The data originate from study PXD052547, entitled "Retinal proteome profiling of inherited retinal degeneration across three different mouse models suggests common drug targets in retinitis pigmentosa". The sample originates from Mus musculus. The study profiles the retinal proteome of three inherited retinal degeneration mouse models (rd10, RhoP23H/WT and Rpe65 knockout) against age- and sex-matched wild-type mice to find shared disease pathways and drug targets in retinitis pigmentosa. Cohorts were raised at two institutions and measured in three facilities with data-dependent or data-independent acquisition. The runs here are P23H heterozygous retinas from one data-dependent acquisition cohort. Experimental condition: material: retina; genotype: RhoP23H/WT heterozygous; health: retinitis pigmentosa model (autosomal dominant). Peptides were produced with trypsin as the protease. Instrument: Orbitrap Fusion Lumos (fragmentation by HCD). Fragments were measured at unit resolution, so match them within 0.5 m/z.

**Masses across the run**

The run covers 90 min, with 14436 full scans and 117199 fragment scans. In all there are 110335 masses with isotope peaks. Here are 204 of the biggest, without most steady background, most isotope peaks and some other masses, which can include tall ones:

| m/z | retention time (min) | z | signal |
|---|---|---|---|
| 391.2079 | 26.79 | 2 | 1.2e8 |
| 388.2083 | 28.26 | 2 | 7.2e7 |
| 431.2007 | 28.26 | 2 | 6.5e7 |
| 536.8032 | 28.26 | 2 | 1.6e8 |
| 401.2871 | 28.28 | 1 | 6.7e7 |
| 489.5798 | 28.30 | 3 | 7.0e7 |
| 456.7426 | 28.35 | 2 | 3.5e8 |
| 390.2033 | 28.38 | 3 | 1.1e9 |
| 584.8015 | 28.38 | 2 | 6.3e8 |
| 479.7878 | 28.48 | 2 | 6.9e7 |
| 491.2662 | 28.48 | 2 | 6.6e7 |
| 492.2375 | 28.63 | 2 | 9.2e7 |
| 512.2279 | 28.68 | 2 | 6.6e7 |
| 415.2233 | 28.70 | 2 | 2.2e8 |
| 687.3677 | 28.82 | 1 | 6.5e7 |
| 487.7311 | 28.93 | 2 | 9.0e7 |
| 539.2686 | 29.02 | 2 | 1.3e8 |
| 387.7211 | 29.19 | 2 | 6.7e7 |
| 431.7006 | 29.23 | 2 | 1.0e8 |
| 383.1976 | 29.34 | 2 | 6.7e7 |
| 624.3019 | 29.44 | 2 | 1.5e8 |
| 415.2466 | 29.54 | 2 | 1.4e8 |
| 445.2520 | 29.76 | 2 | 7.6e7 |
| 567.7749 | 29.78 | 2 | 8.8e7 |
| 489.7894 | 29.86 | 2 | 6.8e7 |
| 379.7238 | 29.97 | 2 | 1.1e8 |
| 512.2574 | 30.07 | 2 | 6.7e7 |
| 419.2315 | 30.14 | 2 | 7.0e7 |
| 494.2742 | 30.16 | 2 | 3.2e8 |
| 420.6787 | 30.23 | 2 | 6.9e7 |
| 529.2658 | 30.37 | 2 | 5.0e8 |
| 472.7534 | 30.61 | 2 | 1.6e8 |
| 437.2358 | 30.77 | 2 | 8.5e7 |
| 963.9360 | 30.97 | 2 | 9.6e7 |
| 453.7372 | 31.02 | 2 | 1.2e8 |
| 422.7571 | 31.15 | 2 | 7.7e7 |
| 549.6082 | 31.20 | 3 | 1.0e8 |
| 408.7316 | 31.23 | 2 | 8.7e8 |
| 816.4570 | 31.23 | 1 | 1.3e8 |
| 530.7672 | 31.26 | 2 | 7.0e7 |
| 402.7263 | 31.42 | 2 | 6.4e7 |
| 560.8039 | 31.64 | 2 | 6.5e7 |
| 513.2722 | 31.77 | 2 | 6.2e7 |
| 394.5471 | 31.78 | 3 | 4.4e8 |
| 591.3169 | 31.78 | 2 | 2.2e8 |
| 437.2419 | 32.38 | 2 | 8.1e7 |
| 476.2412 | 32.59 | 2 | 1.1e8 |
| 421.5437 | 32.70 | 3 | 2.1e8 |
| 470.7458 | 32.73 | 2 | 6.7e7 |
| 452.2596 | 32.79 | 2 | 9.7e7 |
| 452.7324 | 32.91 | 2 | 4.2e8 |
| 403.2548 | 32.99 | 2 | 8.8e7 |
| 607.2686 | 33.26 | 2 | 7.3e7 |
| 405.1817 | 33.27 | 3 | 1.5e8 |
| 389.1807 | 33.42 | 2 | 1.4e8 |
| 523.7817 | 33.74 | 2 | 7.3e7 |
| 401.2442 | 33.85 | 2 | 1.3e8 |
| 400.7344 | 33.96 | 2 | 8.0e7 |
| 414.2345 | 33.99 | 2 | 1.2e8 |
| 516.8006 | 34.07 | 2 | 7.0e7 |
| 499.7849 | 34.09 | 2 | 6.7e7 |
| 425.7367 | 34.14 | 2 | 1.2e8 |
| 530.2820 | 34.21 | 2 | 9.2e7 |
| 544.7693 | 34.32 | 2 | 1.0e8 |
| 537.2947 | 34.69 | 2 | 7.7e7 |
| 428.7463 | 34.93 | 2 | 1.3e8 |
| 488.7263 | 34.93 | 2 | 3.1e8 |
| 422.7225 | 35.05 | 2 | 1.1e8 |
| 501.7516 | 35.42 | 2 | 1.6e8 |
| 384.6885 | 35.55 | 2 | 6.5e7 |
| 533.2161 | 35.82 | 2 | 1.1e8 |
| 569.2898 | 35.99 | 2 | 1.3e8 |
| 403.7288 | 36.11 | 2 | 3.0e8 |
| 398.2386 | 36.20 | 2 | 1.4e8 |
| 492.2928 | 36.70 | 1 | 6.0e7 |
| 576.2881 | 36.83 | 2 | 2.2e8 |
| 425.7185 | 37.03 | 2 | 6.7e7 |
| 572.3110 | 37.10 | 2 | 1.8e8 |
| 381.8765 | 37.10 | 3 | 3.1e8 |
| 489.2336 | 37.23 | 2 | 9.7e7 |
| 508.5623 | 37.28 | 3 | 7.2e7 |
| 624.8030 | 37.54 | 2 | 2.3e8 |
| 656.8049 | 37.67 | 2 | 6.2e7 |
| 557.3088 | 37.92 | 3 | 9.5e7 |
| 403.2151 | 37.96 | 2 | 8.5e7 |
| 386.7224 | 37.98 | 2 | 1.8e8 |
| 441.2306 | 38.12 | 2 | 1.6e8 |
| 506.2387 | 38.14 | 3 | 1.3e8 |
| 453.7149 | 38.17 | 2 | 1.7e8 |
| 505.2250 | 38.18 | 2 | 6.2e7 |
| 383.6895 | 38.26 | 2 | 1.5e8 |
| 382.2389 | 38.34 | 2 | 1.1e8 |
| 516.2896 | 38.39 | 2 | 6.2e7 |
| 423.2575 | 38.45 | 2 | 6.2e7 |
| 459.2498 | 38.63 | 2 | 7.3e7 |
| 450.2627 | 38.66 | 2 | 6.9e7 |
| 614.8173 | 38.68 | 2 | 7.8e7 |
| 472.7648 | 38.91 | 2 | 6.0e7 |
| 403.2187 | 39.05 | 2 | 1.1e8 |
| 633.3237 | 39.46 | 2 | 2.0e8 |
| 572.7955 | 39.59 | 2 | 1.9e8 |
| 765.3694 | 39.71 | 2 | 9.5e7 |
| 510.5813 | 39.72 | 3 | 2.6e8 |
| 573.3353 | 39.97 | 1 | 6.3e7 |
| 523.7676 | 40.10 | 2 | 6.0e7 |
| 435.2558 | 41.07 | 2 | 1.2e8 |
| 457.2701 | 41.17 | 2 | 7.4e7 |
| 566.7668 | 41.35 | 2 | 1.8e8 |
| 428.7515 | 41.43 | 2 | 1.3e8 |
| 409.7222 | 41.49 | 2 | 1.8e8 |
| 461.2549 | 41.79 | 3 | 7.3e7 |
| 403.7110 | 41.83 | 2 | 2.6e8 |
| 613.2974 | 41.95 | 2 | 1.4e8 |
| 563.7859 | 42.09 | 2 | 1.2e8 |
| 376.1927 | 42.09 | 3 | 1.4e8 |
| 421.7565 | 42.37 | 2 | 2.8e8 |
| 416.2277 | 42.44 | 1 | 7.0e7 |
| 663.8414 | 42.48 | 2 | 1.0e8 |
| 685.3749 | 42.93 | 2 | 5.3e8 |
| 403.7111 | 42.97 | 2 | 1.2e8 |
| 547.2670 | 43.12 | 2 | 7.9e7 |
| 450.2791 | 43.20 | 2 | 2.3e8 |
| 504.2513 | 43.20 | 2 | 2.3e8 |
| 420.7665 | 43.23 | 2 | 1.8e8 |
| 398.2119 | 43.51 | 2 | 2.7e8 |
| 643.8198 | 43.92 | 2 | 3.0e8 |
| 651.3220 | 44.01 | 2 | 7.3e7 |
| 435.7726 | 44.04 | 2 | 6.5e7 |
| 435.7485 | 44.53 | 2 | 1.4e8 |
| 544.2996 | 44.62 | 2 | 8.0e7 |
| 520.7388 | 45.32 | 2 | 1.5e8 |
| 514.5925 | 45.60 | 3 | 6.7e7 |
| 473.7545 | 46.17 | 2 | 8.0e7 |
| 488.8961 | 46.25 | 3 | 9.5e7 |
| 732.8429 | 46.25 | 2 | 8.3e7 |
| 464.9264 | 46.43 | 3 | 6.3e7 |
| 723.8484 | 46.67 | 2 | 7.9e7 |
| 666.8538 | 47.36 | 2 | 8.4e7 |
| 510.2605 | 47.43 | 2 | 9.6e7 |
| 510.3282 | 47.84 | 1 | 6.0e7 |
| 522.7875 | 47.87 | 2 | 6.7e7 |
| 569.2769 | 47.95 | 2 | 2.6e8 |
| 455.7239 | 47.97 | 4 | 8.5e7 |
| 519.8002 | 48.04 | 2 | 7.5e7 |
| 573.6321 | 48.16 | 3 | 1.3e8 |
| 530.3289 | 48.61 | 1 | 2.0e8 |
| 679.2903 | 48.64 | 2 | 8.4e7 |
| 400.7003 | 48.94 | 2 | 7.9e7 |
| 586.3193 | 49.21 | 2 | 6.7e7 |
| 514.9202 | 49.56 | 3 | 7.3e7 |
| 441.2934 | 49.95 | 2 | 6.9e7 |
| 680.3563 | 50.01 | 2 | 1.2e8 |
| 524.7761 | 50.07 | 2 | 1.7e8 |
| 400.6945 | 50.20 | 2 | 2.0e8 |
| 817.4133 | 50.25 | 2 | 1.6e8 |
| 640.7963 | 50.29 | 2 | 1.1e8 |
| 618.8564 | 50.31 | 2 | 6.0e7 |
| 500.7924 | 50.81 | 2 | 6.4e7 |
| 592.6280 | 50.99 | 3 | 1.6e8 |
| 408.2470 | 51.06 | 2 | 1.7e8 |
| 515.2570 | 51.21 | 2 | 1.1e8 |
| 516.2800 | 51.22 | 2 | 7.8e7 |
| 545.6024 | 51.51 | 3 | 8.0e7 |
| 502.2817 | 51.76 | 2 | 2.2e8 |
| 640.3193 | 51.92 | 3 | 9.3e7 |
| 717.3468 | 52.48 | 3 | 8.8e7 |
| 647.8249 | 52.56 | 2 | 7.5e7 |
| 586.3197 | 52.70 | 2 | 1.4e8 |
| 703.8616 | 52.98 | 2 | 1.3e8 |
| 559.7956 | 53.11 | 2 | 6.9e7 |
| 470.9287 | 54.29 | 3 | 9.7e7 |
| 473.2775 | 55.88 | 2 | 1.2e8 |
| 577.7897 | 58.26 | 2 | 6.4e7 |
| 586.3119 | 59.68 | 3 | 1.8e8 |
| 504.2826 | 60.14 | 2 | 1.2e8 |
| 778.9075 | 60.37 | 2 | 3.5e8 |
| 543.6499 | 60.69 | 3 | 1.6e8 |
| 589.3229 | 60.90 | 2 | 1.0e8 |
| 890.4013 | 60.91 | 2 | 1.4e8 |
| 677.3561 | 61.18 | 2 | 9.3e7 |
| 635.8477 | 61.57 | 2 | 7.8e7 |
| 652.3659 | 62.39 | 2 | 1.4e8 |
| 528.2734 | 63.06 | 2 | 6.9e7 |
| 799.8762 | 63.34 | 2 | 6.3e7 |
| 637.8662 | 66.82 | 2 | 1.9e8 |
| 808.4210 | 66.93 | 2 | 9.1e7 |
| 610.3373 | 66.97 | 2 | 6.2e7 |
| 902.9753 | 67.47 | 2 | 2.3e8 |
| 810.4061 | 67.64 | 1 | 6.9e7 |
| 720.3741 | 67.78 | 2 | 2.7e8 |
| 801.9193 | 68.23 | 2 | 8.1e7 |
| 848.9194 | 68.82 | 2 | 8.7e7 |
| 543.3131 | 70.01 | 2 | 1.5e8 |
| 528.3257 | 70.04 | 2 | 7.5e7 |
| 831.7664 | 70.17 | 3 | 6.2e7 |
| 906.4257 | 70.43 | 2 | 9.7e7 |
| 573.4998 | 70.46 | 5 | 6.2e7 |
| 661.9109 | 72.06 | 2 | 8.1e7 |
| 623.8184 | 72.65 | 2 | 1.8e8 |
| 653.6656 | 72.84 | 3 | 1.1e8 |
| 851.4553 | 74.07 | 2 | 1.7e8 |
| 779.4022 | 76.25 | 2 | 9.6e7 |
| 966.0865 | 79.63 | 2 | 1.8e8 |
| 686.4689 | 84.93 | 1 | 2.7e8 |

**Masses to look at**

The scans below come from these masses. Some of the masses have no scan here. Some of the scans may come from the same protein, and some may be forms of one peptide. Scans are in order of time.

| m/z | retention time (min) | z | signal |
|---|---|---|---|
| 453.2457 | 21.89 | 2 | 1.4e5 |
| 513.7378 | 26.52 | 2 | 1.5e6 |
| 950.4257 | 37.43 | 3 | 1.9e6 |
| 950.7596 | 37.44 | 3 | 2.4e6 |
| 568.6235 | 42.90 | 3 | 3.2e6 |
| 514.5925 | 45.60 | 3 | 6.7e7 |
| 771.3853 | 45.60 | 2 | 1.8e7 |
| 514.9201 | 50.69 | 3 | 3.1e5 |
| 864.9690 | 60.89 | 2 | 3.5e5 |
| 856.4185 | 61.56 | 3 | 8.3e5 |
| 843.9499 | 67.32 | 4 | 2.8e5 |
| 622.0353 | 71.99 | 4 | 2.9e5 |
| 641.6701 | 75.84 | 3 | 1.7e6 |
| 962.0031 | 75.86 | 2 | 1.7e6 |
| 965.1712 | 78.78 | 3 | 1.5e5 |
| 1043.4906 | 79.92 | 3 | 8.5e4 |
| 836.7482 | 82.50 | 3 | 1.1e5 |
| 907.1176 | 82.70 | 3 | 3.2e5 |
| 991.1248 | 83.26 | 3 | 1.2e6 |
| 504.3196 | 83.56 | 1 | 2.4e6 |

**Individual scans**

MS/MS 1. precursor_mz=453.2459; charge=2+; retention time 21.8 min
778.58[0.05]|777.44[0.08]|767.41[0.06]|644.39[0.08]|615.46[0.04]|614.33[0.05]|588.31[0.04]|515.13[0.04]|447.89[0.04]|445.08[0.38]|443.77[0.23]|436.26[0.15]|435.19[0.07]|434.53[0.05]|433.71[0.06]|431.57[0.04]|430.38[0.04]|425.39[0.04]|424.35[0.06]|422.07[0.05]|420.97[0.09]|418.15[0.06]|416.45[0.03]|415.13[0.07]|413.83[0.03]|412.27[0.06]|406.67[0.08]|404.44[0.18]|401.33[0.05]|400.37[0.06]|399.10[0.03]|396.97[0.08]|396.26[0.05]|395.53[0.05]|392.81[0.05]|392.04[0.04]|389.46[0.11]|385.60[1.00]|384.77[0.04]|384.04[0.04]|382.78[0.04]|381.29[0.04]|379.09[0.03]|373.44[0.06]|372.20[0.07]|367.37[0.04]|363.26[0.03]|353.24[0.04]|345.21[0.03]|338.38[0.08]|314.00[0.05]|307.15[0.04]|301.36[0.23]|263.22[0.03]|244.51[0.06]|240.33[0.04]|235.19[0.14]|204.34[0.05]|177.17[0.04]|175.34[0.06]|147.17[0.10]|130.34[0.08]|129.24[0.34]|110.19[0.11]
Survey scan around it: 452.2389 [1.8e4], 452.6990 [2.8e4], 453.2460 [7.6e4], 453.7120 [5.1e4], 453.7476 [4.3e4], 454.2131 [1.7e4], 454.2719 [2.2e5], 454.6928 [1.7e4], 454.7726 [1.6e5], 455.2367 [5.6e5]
Annotated peaks: [(147.17, "y1"), (301.36, "y3"), (372.20, "y4"), (614.33, "y6"), (777.44, "y7"), (129.24, "y1-H2O"), (588.31, "b5-NH3"), (389.46, "y7++ or b3-NH3"), (778.58, "y7 iso1")]
Call: KYNQAPGK
Probability: 99%
Also possible: -
From: Guanylate-binding protein 2 (Gbp2, Q9Z0E6)

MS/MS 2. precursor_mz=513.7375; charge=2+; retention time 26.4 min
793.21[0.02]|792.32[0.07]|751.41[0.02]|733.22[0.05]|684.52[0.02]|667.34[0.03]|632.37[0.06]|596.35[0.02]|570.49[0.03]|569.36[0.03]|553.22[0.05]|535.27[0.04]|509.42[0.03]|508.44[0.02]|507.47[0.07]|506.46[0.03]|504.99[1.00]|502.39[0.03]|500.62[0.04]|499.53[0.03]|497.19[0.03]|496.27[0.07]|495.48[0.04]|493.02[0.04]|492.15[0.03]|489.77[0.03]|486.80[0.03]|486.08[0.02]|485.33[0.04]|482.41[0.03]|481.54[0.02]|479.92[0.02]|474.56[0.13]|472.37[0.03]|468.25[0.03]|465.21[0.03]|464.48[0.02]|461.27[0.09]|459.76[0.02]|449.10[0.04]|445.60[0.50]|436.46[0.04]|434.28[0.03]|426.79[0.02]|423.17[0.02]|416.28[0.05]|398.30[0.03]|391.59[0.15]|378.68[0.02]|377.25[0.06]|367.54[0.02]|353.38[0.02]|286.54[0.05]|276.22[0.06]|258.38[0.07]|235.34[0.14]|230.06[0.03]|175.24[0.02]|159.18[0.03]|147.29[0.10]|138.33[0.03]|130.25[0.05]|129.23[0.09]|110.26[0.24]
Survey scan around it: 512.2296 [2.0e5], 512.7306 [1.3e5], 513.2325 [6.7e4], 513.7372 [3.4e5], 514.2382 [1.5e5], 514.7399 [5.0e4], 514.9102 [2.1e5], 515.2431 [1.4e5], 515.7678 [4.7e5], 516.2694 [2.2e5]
Annotated peaks: [(147.29, "y1"), (276.22, "y2"), (474.56, "y4"), (792.32, "y7"), (445.60, "y8++"), (235.34, "b2"), (553.22, "b5"), (751.41, "b7"), (129.23, "y1-H2O"), (535.27, "b5-H2O"), (504.99, "precursor-H2O++"), (793.21, "y7 iso1")]
Call: HPC(cam)SAPTEK
Probability: 99%
Also possible: -
From: Retinal-specific phospholipid-transporting ATPase ABCA4 (Abca4, O35600)

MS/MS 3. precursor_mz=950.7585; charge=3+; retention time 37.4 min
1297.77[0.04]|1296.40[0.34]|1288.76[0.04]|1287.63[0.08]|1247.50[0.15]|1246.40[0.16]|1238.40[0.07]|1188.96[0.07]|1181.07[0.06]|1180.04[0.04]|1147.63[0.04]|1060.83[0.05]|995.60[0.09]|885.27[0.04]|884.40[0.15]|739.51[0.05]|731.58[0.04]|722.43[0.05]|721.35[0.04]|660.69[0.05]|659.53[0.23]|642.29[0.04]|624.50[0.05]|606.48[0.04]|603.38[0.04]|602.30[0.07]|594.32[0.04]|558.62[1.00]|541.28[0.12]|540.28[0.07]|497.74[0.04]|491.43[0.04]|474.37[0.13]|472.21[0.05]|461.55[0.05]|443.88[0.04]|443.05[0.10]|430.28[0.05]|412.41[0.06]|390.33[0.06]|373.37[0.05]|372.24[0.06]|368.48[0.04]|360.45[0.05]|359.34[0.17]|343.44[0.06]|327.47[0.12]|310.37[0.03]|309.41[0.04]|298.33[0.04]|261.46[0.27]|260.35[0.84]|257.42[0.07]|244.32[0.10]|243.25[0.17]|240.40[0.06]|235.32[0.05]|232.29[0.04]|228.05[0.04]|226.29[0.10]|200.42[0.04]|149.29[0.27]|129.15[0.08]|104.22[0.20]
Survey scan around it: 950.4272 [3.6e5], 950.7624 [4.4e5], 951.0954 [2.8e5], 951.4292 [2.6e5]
Annotated peaks: [(390.33, "y3"), (461.55, "y4"), (558.62, "y5"), (659.53, "y6"), (884.40, "y8"), (443.05, "y8++"), (1188.96, "y20++"), (1246.40, "y21++"), (260.35, "b2"), (359.34, "b3"), (474.37, "b4"), (602.30, "b5"), (731.58, "b6"), (541.28, "y5-NH3"), (232.29, "a2"), (243.25, "b2-NH3 or y2-H2O"), (995.60, "y17++ or y9-NH3"), (104.22, "Imm-M"), (360.45, "b3 iso1"), (603.38, "b5 iso1"), (660.69, "y6 iso1"), (885.27, "y8 iso1")]
Call: MQVDQEEPHTEEQQQQPQTPAENK as its M+1 isotope
Probability: 20%
Also possible: MQVDQEEPHTEEQQQ(deam)QPQTPAENK 15%; MQVDQEEPHTEEQQQQ(deam)PQTPAENK 15%; MQVDQEEPHTEEQQ(deam)QQPQTPAENK 15%
From: Heat shock 70 kDa protein 4 (Hspa4, Q61316), if the peptide is right

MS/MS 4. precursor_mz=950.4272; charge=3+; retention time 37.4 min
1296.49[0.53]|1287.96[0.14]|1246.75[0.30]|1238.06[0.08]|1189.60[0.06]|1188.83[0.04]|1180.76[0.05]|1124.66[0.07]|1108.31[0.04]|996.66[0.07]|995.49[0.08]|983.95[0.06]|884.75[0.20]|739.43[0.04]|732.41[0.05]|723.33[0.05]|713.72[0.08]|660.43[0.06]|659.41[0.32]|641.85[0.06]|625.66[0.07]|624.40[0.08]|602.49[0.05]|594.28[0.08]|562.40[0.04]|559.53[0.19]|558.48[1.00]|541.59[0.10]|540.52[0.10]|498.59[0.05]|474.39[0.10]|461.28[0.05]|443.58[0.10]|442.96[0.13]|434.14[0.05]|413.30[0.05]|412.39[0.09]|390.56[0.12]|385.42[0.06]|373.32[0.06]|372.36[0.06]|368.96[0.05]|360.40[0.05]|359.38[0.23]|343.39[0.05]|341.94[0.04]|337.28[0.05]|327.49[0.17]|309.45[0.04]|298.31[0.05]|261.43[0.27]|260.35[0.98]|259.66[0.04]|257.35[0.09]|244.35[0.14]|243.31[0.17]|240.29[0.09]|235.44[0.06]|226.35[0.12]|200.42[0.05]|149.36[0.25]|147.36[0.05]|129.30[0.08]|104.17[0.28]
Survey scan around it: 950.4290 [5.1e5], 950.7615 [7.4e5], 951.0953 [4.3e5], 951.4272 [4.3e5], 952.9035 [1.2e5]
Annotated peaks: [(147.36, "y1"), (390.56, "y3"), (461.28, "y4"), (558.48, "y5"), (659.41, "y6"), (884.75, "y8"), (442.96, "y8++"), (1124.66, "y19++"), (1188.83, "y20++"), (260.35, "b2"), (359.38, "b3"), (474.39, "b4"), (602.49, "b5"), (129.30, "y1-H2O"), (372.36, "y3-H2O"), (373.32, "y3-NH3"), (540.52, "y5-H2O"), (541.59, "y5-NH3"), (243.31, "b2-NH3 or y2-H2O"), (104.17, "Imm-M"), (360.40, "b3 iso1"), (559.53, "y5 iso1"), (660.43, "y6 iso1")]
Call: MQVDQEEPHTEEQQQQPQTPAENK
Probability: 99%
Also possible: -
From: Heat shock 70 kDa protein 4 (Hspa4, Q61316)

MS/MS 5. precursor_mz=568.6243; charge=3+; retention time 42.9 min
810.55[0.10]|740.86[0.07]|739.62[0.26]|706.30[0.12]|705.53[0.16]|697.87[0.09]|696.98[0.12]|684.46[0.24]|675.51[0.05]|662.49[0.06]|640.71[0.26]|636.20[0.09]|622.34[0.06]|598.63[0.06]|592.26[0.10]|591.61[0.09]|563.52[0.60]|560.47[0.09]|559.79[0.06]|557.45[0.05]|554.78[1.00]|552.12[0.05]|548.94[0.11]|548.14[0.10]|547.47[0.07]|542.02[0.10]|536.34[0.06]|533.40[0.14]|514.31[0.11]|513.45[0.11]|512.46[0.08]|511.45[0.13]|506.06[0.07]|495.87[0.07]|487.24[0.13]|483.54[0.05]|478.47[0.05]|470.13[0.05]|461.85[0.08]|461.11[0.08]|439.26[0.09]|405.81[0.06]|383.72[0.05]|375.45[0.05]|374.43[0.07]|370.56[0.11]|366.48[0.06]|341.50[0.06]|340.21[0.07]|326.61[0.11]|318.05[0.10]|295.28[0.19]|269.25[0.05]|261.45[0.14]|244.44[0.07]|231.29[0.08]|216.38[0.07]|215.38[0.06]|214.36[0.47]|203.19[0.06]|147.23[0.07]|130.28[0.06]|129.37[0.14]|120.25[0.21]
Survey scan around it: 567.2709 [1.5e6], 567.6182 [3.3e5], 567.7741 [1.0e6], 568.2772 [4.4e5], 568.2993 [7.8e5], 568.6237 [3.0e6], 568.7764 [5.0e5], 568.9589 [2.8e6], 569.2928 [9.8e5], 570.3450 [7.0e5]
Annotated peaks: [(147.23, "y1"), (261.45, "y2"), (374.43, "y3"), (511.45, "y4"), (739.62, "y6"), (370.56, "y6++"), (810.55, "y7"), (405.81, "y7++"), (470.13, "y8++"), (513.45, "y9++"), (591.61, "y11++"), (705.53, "y13++"), (295.28, "b2"), (483.54, "b9++"), (461.11, "y8-H2O++"), (662.49, "b6-NH3"), (120.25, "Imm-F")]
Call: FM(ox)GK(carb)GVSQAVEHINK
Probability: 85%
Also possible: -
From: Alpha-enolase (Eno1, P17182)

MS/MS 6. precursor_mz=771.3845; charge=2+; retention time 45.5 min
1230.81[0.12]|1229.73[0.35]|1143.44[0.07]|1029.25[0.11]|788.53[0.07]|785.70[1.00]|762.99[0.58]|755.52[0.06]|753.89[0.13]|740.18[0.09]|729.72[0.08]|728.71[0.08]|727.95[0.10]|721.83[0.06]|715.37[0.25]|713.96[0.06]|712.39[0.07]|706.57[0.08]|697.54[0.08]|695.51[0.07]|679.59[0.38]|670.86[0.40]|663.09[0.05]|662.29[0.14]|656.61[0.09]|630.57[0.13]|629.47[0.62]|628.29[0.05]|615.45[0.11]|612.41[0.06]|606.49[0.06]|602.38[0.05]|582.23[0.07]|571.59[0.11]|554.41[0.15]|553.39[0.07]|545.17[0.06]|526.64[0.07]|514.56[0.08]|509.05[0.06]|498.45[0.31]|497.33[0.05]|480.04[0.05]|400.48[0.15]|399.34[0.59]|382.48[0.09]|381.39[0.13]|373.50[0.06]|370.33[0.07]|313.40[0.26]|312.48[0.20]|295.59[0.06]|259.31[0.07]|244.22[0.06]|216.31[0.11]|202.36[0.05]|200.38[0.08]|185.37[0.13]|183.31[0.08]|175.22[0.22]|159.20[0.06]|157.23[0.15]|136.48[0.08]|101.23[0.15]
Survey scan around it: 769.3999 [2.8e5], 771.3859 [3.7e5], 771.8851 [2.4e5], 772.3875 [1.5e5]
Annotated peaks: [(175.22, "y1"), (312.48, "y2"), (399.34, "y3"), (498.45, "y4"), (629.47, "y5"), (785.70, "y7"), (1229.73, "y11"), (615.45, "y11++"), (679.59, "y12++"), (185.37, "b2"), (313.40, "b3"), (514.56, "b5"), (571.59, "b6"), (381.39, "y3-H2O"), (612.41, "y5-NH3"), (606.49, "y11-H2O++"), (497.33, "b5-NH3"), (553.39, "b6-H2O"), (554.41, "b6-NH3"), (157.23, "a2 or y1-H2O"), (159.20, "Imm-W"), (630.57, "y5 iso1")]
Call: LAQSNGWGVMVSHR
Probability: 99%
Also possible: -
From: Alpha-enolase (Eno1, P17182) (or a close relative)

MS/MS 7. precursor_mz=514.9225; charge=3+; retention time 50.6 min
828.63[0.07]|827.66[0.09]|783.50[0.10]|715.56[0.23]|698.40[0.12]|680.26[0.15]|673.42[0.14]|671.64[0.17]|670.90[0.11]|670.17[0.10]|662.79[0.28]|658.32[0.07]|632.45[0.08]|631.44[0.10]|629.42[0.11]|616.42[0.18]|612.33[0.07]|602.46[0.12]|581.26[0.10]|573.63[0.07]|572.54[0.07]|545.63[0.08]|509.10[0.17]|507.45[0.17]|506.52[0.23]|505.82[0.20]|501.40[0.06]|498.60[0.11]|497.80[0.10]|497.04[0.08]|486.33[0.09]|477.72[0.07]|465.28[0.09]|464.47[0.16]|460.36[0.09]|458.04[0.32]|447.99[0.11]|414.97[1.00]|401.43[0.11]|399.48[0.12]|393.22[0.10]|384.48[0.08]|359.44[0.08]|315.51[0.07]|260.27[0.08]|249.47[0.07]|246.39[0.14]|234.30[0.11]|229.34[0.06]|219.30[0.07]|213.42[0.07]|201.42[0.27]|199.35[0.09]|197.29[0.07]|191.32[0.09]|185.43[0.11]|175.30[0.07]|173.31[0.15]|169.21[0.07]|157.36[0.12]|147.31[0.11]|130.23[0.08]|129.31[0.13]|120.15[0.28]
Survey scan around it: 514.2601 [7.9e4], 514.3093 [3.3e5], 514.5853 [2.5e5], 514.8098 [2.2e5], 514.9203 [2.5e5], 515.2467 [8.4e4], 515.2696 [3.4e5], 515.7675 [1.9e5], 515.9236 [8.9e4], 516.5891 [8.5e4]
Annotated peaks: [(175.30, "y1"), (629.42, "y5"), (393.22, "y7++"), (486.33, "y8++"), (715.56, "y13++"), (458.04, "b9++"), (612.33, "y5-NH3"), (509.10, "precursor-H2O+++")]
Call: LAQSN(deam)GWGVMVSHR
Probability: 85%
Also possible: LAQ(deam)SNGWGVMVSHR 10%
Positional isomers that this scan does not fully resolve.
From: Alpha-enolase (Eno1, P17182) (or a close relative)

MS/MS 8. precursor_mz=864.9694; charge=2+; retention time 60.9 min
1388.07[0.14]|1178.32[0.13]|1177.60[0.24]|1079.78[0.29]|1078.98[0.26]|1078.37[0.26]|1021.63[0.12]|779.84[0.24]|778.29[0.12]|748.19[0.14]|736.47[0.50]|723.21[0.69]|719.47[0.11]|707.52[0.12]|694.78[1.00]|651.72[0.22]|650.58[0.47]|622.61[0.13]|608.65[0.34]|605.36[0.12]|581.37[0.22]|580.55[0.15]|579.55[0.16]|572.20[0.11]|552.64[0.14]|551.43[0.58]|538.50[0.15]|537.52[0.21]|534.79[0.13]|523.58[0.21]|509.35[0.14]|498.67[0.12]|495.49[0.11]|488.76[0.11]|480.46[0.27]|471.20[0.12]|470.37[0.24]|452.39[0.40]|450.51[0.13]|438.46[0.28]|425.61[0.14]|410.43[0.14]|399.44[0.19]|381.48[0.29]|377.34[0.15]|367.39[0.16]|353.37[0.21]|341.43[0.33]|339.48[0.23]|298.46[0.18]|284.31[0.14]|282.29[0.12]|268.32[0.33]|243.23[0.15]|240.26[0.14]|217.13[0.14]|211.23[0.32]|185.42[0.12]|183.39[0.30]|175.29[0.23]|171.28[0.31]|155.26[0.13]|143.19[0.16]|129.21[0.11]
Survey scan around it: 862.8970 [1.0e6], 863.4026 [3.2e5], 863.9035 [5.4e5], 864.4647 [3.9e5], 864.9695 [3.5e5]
Annotated peaks: [(175.29, "y1"), (450.51, "y4"), (608.65, "y6"), (736.47, "y7"), (1021.63, "y10"), (1388.07, "y14"), (694.78, "y14++"), (723.21, "y15++"), (779.84, "y16++"), (171.28, "b2"), (284.31, "b3"), (341.43, "b4"), (438.46, "b5"), (650.58, "b7"), (707.52, "b8"), (719.47, "y7-NH3"), (143.19, "a2"), (410.43, "a5"), (523.58, "a6"), (622.61, "a7"), (551.43, "y5 or b6"), (1177.60, "y12 or b13"), (651.72, "b7 iso1")]
Call: AVLGPLVGAVDQGTSSTR as its M+1 isotope
Probability: 90%
Also possible: -
From: Glycerol kinase (Gk, Q64516)

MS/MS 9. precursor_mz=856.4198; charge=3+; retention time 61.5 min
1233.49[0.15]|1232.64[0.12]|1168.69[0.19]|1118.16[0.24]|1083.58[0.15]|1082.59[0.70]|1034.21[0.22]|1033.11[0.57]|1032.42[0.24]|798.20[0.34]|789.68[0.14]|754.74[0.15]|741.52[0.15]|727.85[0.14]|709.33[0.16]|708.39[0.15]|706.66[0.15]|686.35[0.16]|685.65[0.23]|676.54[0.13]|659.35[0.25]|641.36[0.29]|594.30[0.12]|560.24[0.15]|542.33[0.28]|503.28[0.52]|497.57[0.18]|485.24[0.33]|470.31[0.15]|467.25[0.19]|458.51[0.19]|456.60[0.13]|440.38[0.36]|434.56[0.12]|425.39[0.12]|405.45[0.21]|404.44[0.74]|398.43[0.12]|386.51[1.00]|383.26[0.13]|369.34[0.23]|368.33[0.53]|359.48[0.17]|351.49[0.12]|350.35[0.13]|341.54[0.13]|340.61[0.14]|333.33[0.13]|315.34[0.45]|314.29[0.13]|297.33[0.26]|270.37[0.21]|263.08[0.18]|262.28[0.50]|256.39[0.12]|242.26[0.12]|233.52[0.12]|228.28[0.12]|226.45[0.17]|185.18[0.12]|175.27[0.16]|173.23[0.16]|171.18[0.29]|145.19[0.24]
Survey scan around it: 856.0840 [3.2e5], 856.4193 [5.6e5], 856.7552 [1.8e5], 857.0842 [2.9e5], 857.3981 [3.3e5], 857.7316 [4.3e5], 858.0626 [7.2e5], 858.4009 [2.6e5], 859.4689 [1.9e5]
Annotated peaks: [(175.27, "y1"), (262.28, "y2"), (594.30, "y5"), (709.33, "y6"), (1233.49, "y10"), (798.20, "y13++"), (1033.11, "y18++"), (1082.59, "y19++"), (1118.16, "y20++"), (1168.69, "y21++"), (145.19, "b2"), (333.33, "b4"), (404.44, "b5"), (503.28, "b6"), (560.24, "b7"), (659.35, "b8"), (315.34, "b4-H2O"), (542.33, "b7-H2O"), (641.36, "b8-H2O"), (485.24, "y8++ or b6-H2O"), (405.45, "b5 iso1")]
Call: SGSTAVGVLISPQHTYFIN(deam)C(cam)GDSR
Probability: 40%
Also possible: SGSTAVGVLISPQ(deam)HTYFINC(cam)GDSR 30%; SGSTAVGVLISPQHTYFINC(cam)GDSR as its M+1 isotope 5%
From: Protein phosphatase 1A (Ppm1a, P49443), if the peptide is right

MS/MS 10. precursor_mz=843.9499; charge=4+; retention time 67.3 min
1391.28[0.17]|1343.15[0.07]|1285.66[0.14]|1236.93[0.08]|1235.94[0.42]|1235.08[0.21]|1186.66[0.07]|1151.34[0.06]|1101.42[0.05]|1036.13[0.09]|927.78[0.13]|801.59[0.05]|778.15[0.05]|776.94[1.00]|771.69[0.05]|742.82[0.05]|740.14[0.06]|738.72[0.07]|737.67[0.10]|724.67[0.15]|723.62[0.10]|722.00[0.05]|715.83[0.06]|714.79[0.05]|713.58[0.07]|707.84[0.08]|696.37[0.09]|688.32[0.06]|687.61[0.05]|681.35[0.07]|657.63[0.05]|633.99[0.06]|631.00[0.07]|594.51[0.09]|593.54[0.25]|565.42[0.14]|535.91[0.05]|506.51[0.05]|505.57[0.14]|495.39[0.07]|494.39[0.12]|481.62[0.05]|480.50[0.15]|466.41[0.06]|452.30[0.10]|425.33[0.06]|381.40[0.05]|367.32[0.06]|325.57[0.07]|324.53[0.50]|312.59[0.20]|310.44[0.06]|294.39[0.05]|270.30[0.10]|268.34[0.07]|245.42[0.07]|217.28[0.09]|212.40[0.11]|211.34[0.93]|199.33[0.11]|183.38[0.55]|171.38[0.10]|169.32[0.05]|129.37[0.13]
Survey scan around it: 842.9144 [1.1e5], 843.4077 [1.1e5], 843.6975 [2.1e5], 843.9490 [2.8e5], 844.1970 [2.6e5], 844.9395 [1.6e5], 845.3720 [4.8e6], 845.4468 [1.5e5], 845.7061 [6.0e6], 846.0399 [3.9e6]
Annotated peaks: [(505.57, "y4"), (707.84, "y12++"), (1101.42, "y19++"), (1235.08, "y22++"), (171.38, "b2"), (270.30, "b3"), (367.32, "b4"), (480.50, "b5"), (593.54, "b6"), (481.62, "b5 iso1"), (506.51, "y4 iso1"), (594.51, "b6 iso1")]
Call: LGVPLLPLTPAVYHGATEKPTEQPVEESGWR as its M+1 isotope
Probability: 60%
Also possible: LGVPLLPLTPAVYHGATEKPTEQ(deam)PVEESGWR 10%
The extra dalton could be deamidation or an isotope peak.
From: Malonate--CoA ligase ACSF3, mitochondrial (Acsf3, Q3URE1), if the peptide is right

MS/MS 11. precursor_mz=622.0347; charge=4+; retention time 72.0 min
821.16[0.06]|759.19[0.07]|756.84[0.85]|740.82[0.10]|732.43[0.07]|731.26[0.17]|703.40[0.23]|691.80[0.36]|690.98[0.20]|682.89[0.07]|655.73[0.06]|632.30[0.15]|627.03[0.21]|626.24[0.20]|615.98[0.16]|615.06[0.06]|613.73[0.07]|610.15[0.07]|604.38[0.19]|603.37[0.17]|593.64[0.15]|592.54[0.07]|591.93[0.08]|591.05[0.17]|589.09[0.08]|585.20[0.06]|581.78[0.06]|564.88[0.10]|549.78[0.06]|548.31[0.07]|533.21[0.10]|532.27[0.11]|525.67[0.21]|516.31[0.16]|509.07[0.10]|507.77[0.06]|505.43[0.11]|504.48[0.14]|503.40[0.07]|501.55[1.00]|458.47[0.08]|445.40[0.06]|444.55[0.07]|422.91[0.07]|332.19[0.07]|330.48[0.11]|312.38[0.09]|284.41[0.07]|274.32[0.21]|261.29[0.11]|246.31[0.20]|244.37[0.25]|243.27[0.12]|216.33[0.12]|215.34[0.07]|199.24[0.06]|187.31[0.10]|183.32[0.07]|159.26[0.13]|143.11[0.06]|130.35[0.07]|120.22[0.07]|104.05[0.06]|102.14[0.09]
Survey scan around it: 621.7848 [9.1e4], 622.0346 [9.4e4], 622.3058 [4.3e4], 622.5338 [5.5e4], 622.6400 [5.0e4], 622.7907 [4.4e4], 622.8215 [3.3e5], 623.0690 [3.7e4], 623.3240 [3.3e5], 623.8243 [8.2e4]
Annotated peaks: [(591.05, "y10++"), (626.24, "y11++"), (690.98, "y12++"), (756.84, "y13++"), (821.16, "y14++"), (274.32, "b2"), (532.27, "b4"), (603.37, "b5"), (731.26, "b6"), (516.31, "y4-H2O"), (104.05, "Imm-M"), (159.26, "Imm-W"), (732.43, "b6 iso1")]
Call: SWEEAQLEMEAMLEDTGLHHK as its M+1 isotope
Probability: 98%
Also possible: -
From: Retinal-specific phospholipid-transporting ATPase ABCA4 (Abca4, O35600)

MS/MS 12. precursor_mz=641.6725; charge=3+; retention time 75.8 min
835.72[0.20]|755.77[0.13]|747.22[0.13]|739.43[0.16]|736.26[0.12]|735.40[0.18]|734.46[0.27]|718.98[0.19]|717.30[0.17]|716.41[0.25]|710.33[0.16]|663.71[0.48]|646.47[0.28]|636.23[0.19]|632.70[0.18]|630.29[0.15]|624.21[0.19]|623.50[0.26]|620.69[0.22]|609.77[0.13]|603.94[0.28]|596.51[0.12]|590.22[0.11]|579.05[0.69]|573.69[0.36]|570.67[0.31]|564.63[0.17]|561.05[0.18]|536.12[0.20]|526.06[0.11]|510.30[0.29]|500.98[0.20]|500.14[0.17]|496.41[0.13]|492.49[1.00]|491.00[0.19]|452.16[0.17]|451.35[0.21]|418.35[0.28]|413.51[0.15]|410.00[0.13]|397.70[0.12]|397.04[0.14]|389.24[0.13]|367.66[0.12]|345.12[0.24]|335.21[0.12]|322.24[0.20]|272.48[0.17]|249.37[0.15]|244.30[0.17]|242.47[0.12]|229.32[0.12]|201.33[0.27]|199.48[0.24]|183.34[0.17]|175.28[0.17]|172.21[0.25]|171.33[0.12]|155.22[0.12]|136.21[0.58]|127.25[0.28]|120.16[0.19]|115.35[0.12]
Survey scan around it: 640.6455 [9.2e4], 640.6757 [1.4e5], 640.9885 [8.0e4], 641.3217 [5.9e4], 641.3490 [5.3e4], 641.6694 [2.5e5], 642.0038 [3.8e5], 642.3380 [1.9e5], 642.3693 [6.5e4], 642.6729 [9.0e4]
Annotated peaks: [(175.28, "y1"), (322.24, "y2"), (492.49, "y4"), (734.46, "y6"), (835.72, "y7"), (500.14, "y8++"), (172.21, "b2"), (155.22, "b2-NH3"), (451.35, "b5-H2O"), (418.35, "y3-NH3 or y7++"), (663.71, "y11++ or y5"), (120.16, "Imm-F"), (136.21, "Imm-Y")]
Call: GNPTVEVDLYTAK(carb)GLFR
Probability: 90%
Also possible: -
From: Alpha-enolase (Eno1, P17182) (or a close relative)

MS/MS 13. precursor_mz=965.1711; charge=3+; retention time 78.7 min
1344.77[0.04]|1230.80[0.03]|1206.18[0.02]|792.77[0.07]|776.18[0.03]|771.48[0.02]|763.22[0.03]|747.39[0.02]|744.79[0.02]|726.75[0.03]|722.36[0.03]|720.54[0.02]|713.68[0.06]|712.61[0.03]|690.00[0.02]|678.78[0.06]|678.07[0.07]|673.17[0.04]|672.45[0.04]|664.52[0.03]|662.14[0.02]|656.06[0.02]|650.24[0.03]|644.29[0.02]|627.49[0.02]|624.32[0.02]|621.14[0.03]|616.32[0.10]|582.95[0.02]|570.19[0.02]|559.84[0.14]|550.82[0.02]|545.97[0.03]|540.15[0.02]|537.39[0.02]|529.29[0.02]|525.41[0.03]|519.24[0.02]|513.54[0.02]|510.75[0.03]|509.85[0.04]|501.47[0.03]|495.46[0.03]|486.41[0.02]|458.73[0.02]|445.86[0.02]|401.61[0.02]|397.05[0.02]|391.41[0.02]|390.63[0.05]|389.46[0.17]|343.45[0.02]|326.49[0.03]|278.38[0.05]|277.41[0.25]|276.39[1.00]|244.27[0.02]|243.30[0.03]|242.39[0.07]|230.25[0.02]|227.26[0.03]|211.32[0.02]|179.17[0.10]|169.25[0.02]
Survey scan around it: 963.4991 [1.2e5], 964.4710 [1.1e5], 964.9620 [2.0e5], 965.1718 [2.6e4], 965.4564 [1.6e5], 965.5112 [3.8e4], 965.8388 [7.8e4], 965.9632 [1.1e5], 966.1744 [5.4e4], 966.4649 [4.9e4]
Annotated peaks: [(713.68, "y8"), (678.07, "y14++"), (776.18, "y16++"), (678.78, "b7"), (792.77, "b8"), (397.05, "b8++"), (1230.80, "b12"), (616.32, "b12++"), (525.41, "y6-NH3")]
Call: HIADLAGNPEVILPVPAFNVINGGSHAGN
Probability: 30%
Also possible: -
From: Alpha-enolase (Eno1, P17182), if the peptide is right

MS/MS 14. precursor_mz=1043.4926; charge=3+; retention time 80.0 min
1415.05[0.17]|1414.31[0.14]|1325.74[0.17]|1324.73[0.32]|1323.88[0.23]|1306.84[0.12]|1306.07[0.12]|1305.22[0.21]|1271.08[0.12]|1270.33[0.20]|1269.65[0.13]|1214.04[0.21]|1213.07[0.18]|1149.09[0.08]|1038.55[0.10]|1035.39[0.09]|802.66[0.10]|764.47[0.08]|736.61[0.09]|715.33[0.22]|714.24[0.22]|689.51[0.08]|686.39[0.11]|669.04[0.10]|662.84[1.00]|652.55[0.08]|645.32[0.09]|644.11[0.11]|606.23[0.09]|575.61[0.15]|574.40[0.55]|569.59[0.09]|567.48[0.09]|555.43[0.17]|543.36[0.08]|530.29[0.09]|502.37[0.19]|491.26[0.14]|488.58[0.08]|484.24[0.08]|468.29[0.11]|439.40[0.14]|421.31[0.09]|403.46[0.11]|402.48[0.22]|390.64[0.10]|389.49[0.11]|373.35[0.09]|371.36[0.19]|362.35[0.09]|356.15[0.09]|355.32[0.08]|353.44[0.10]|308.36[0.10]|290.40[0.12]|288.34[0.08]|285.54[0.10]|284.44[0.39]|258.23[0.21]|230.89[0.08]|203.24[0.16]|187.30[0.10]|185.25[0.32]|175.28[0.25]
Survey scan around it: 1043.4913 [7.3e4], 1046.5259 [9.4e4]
Annotated peaks: none
Call: none found

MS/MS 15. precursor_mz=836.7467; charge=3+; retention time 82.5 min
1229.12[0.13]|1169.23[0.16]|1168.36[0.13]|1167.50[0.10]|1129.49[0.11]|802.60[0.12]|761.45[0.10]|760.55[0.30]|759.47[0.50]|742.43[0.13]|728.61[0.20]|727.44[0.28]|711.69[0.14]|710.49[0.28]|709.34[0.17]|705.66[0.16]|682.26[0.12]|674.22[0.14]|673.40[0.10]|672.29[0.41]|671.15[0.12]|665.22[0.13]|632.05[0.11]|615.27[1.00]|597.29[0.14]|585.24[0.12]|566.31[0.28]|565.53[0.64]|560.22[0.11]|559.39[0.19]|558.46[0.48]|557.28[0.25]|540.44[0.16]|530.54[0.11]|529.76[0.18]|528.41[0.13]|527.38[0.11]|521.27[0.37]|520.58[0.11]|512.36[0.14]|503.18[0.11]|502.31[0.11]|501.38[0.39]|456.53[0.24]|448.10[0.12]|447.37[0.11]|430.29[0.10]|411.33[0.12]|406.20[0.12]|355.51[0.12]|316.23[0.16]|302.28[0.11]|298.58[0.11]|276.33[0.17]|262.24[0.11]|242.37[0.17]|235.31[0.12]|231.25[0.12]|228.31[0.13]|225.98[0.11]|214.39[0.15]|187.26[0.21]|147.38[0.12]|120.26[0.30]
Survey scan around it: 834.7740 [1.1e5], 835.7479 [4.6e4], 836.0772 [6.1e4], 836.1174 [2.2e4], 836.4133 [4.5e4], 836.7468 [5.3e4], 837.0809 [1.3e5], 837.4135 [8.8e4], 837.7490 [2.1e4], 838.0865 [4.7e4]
Annotated peaks: [(147.38, "y1"), (276.33, "y2"), (501.38, "y4"), (558.46, "y5"), (672.29, "y6"), (759.47, "y7"), (527.38, "y9++"), (1167.50, "y10"), (242.37, "b2"), (557.28, "b5"), (727.44, "b7"), (1129.49, "b11"), (565.53, "b11++"), (615.27, "b12++"), (742.43, "y7-NH3"), (411.33, "b4-NH3"), (597.29, "b6-NH3"), (710.49, "b7-NH3"), (540.44, "y5-H2O or b5-NH3"), (120.26, "Imm-F"), (502.31, "y4 iso1"), (559.39, "y5 iso1"), (673.40, "y6 iso1"), (711.69, "b7-NH3 iso1"), (760.55, "y7 iso1")]
Call: QLGEEGITTEAVLNFFSNGPQEK
Probability: 99%
Also possible: -
From: Retinal-specific phospholipid-transporting ATPase ABCA4 (Abca4, O35600)

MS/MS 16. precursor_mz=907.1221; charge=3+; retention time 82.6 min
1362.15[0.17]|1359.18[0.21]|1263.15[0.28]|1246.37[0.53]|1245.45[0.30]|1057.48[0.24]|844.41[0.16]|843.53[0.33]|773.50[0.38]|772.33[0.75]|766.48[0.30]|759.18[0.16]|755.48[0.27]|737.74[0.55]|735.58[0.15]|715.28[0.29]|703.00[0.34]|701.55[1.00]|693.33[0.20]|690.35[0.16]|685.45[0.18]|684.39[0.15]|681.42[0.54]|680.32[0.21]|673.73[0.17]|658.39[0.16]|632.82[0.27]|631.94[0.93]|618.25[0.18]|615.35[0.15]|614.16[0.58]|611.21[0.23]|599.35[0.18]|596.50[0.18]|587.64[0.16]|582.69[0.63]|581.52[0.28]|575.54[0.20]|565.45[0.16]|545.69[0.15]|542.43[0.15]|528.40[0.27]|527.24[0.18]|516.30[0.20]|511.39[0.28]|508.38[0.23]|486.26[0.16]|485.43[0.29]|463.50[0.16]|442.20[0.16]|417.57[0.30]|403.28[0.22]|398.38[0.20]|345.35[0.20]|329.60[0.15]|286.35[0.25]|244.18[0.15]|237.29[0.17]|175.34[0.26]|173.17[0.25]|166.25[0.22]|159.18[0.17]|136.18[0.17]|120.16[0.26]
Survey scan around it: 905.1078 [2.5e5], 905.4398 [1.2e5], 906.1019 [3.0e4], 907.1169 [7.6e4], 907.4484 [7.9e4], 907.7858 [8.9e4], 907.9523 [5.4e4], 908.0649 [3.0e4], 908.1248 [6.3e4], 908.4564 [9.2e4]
Annotated peaks: [(175.34, "y1"), (485.43, "y3"), (614.16, "y4"), (701.55, "y5"), (772.33, "y6"), (843.53, "y7"), (1057.48, "y9"), (1245.45, "y11"), (680.32, "y12++"), (173.17, "b2"), (286.35, "b3"), (528.40, "b5"), (599.35, "b6"), (582.69, "b11++"), (631.94, "b12++"), (681.42, "b13++"), (737.74, "b14++"), (766.48, "b15++"), (684.39, "y5-NH3"), (755.48, "y6-NH3"), (511.39, "b5-NH3"), (581.52, "b6-H2O"), (120.16, "Imm-F"), (136.18, "Imm-Y"), (615.35, "y4 iso1"), (773.50, "y6 iso1"), (844.41, "y7 iso1")]
Call: TAIAK(carb)AGYTDQVVIGMDVAASEFYR
Probability: 75%
Also possible: -
From: Alpha-enolase (Eno1, P17182), if the peptide is right

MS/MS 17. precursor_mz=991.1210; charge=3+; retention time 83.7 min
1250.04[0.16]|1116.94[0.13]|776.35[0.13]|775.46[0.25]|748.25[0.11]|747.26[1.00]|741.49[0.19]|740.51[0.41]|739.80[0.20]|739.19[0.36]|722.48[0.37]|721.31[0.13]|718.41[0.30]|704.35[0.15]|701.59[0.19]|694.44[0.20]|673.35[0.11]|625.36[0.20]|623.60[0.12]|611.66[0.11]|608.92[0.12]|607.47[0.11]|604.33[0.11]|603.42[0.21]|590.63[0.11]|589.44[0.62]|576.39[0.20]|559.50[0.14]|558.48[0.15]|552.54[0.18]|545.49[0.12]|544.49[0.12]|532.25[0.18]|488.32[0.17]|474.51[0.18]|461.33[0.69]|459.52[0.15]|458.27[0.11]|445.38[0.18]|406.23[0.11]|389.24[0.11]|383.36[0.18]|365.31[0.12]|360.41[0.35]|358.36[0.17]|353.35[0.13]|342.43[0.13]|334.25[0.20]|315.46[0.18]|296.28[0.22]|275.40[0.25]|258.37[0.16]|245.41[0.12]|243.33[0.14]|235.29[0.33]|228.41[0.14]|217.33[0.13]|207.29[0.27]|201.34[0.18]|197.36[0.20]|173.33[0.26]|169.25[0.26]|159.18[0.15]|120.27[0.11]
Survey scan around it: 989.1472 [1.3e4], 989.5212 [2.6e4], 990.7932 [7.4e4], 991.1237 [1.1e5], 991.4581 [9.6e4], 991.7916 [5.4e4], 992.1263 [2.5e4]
Annotated peaks: [(275.40, "y2"), (461.33, "y3"), (532.25, "y4"), (589.44, "y5"), (775.46, "y6"), (625.36, "y10++"), (747.26, "y12++"), (235.29, "b2"), (334.25, "b3"), (576.39, "b5"), (445.38, "b4-NH3"), (722.48, "b6-NH3"), (207.29, "a2"), (120.27, "Imm-F"), (159.18, "Imm-W"), (590.63, "y5 iso1"), (776.35, "y6 iso1")]
Call: SFVQNYPVVSIEDPFDQ(deam)DDWGAWQK
Probability: 75%
Also possible: SFVQNYPVVSIEDPFDQDDWGAWQK as its M+1 isotope 15%
The extra dalton could be deamidation or an isotope peak.
From: Alpha-enolase (Eno1, P17182)

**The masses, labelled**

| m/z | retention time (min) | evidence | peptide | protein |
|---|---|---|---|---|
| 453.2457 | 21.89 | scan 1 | KYNQAPGK | Gbp2 |
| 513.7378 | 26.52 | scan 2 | HPC(cam)SAPTEK | Abca4 |
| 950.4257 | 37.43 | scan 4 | MQVDQEEPHTEEQQQQPQTPAENK | Hspa4 |
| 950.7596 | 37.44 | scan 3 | MQVDQEEPHTEEQQQQPQTPAENK as its M+1 isotope (only a guess) | Hspa4, if the peptide is right |
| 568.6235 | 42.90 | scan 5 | FM(ox)GK(carb)GVSQAVEHINK | Eno1 |
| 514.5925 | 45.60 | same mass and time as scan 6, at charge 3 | LAQSNGWGVMVSHR | Eno1 (or a close relative) |
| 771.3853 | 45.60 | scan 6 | LAQSNGWGVMVSHR | Eno1 (or a close relative) |
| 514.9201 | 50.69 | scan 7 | LAQSN(deam)GWGVMVSHR (site uncertain) | Eno1 (or a close relative) |
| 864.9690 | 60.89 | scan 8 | AVLGPLVGAVDQGTSSTR as its M+1 isotope | Gk |
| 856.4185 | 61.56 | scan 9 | SGSTAVGVLISPQHTYFIN(deam)C(cam)GDSR (only a guess) | Ppm1a, if the peptide is right |
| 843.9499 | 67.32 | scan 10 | LGVPLLPLTPAVYHGATEKPTEQPVEESGWR as its M+1 isotope (uncertain) | Acsf3, if the peptide is right |
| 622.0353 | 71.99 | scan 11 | SWEEAQLEMEAMLEDTGLHHK as its M+1 isotope | Abca4 |
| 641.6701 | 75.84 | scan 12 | GNPTVEVDLYTAK(carb)GLFR | Eno1 (or a close relative) |
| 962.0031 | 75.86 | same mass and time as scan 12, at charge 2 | GNPTVEVDLYTAK(carb)GLFR | Eno1 (or a close relative) |
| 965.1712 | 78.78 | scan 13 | HIADLAGNPEVILPVPAFNVINGGSHAGN (only a guess) | Eno1, if the peptide is right |
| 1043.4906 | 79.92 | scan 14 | unknown | - |
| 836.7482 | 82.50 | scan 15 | QLGEEGITTEAVLNFFSNGPQEK | Abca4 |
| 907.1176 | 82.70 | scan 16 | TAIAK(carb)AGYTDQVVIGMDVAASEFYR (uncertain) | Eno1, if the peptide is right |
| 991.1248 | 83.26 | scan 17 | SFVQNYPVVSIEDPFDQ(deam)DDWGAWQK (uncertain) | Eno1 |
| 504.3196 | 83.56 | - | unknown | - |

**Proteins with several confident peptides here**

- Scans 2, 11 and 15: 3 peptides of Retinal-specific phospholipid-transporting ATPase ABCA4 (Abca4, O35600). These scans cover residues 467-489, 1034-1054 and 1301-1309 of its 2310 residues.
- Scans 5, 6, 7, 12 and 17: 4 peptides of Alpha-enolase (Eno1, P17182). These scans cover residues 16-32, 57-71, 282-306 and 359-372 of its 434 residues. 2 of the peptides could also come from a close relative. Scans 13 and 16 may belong here too.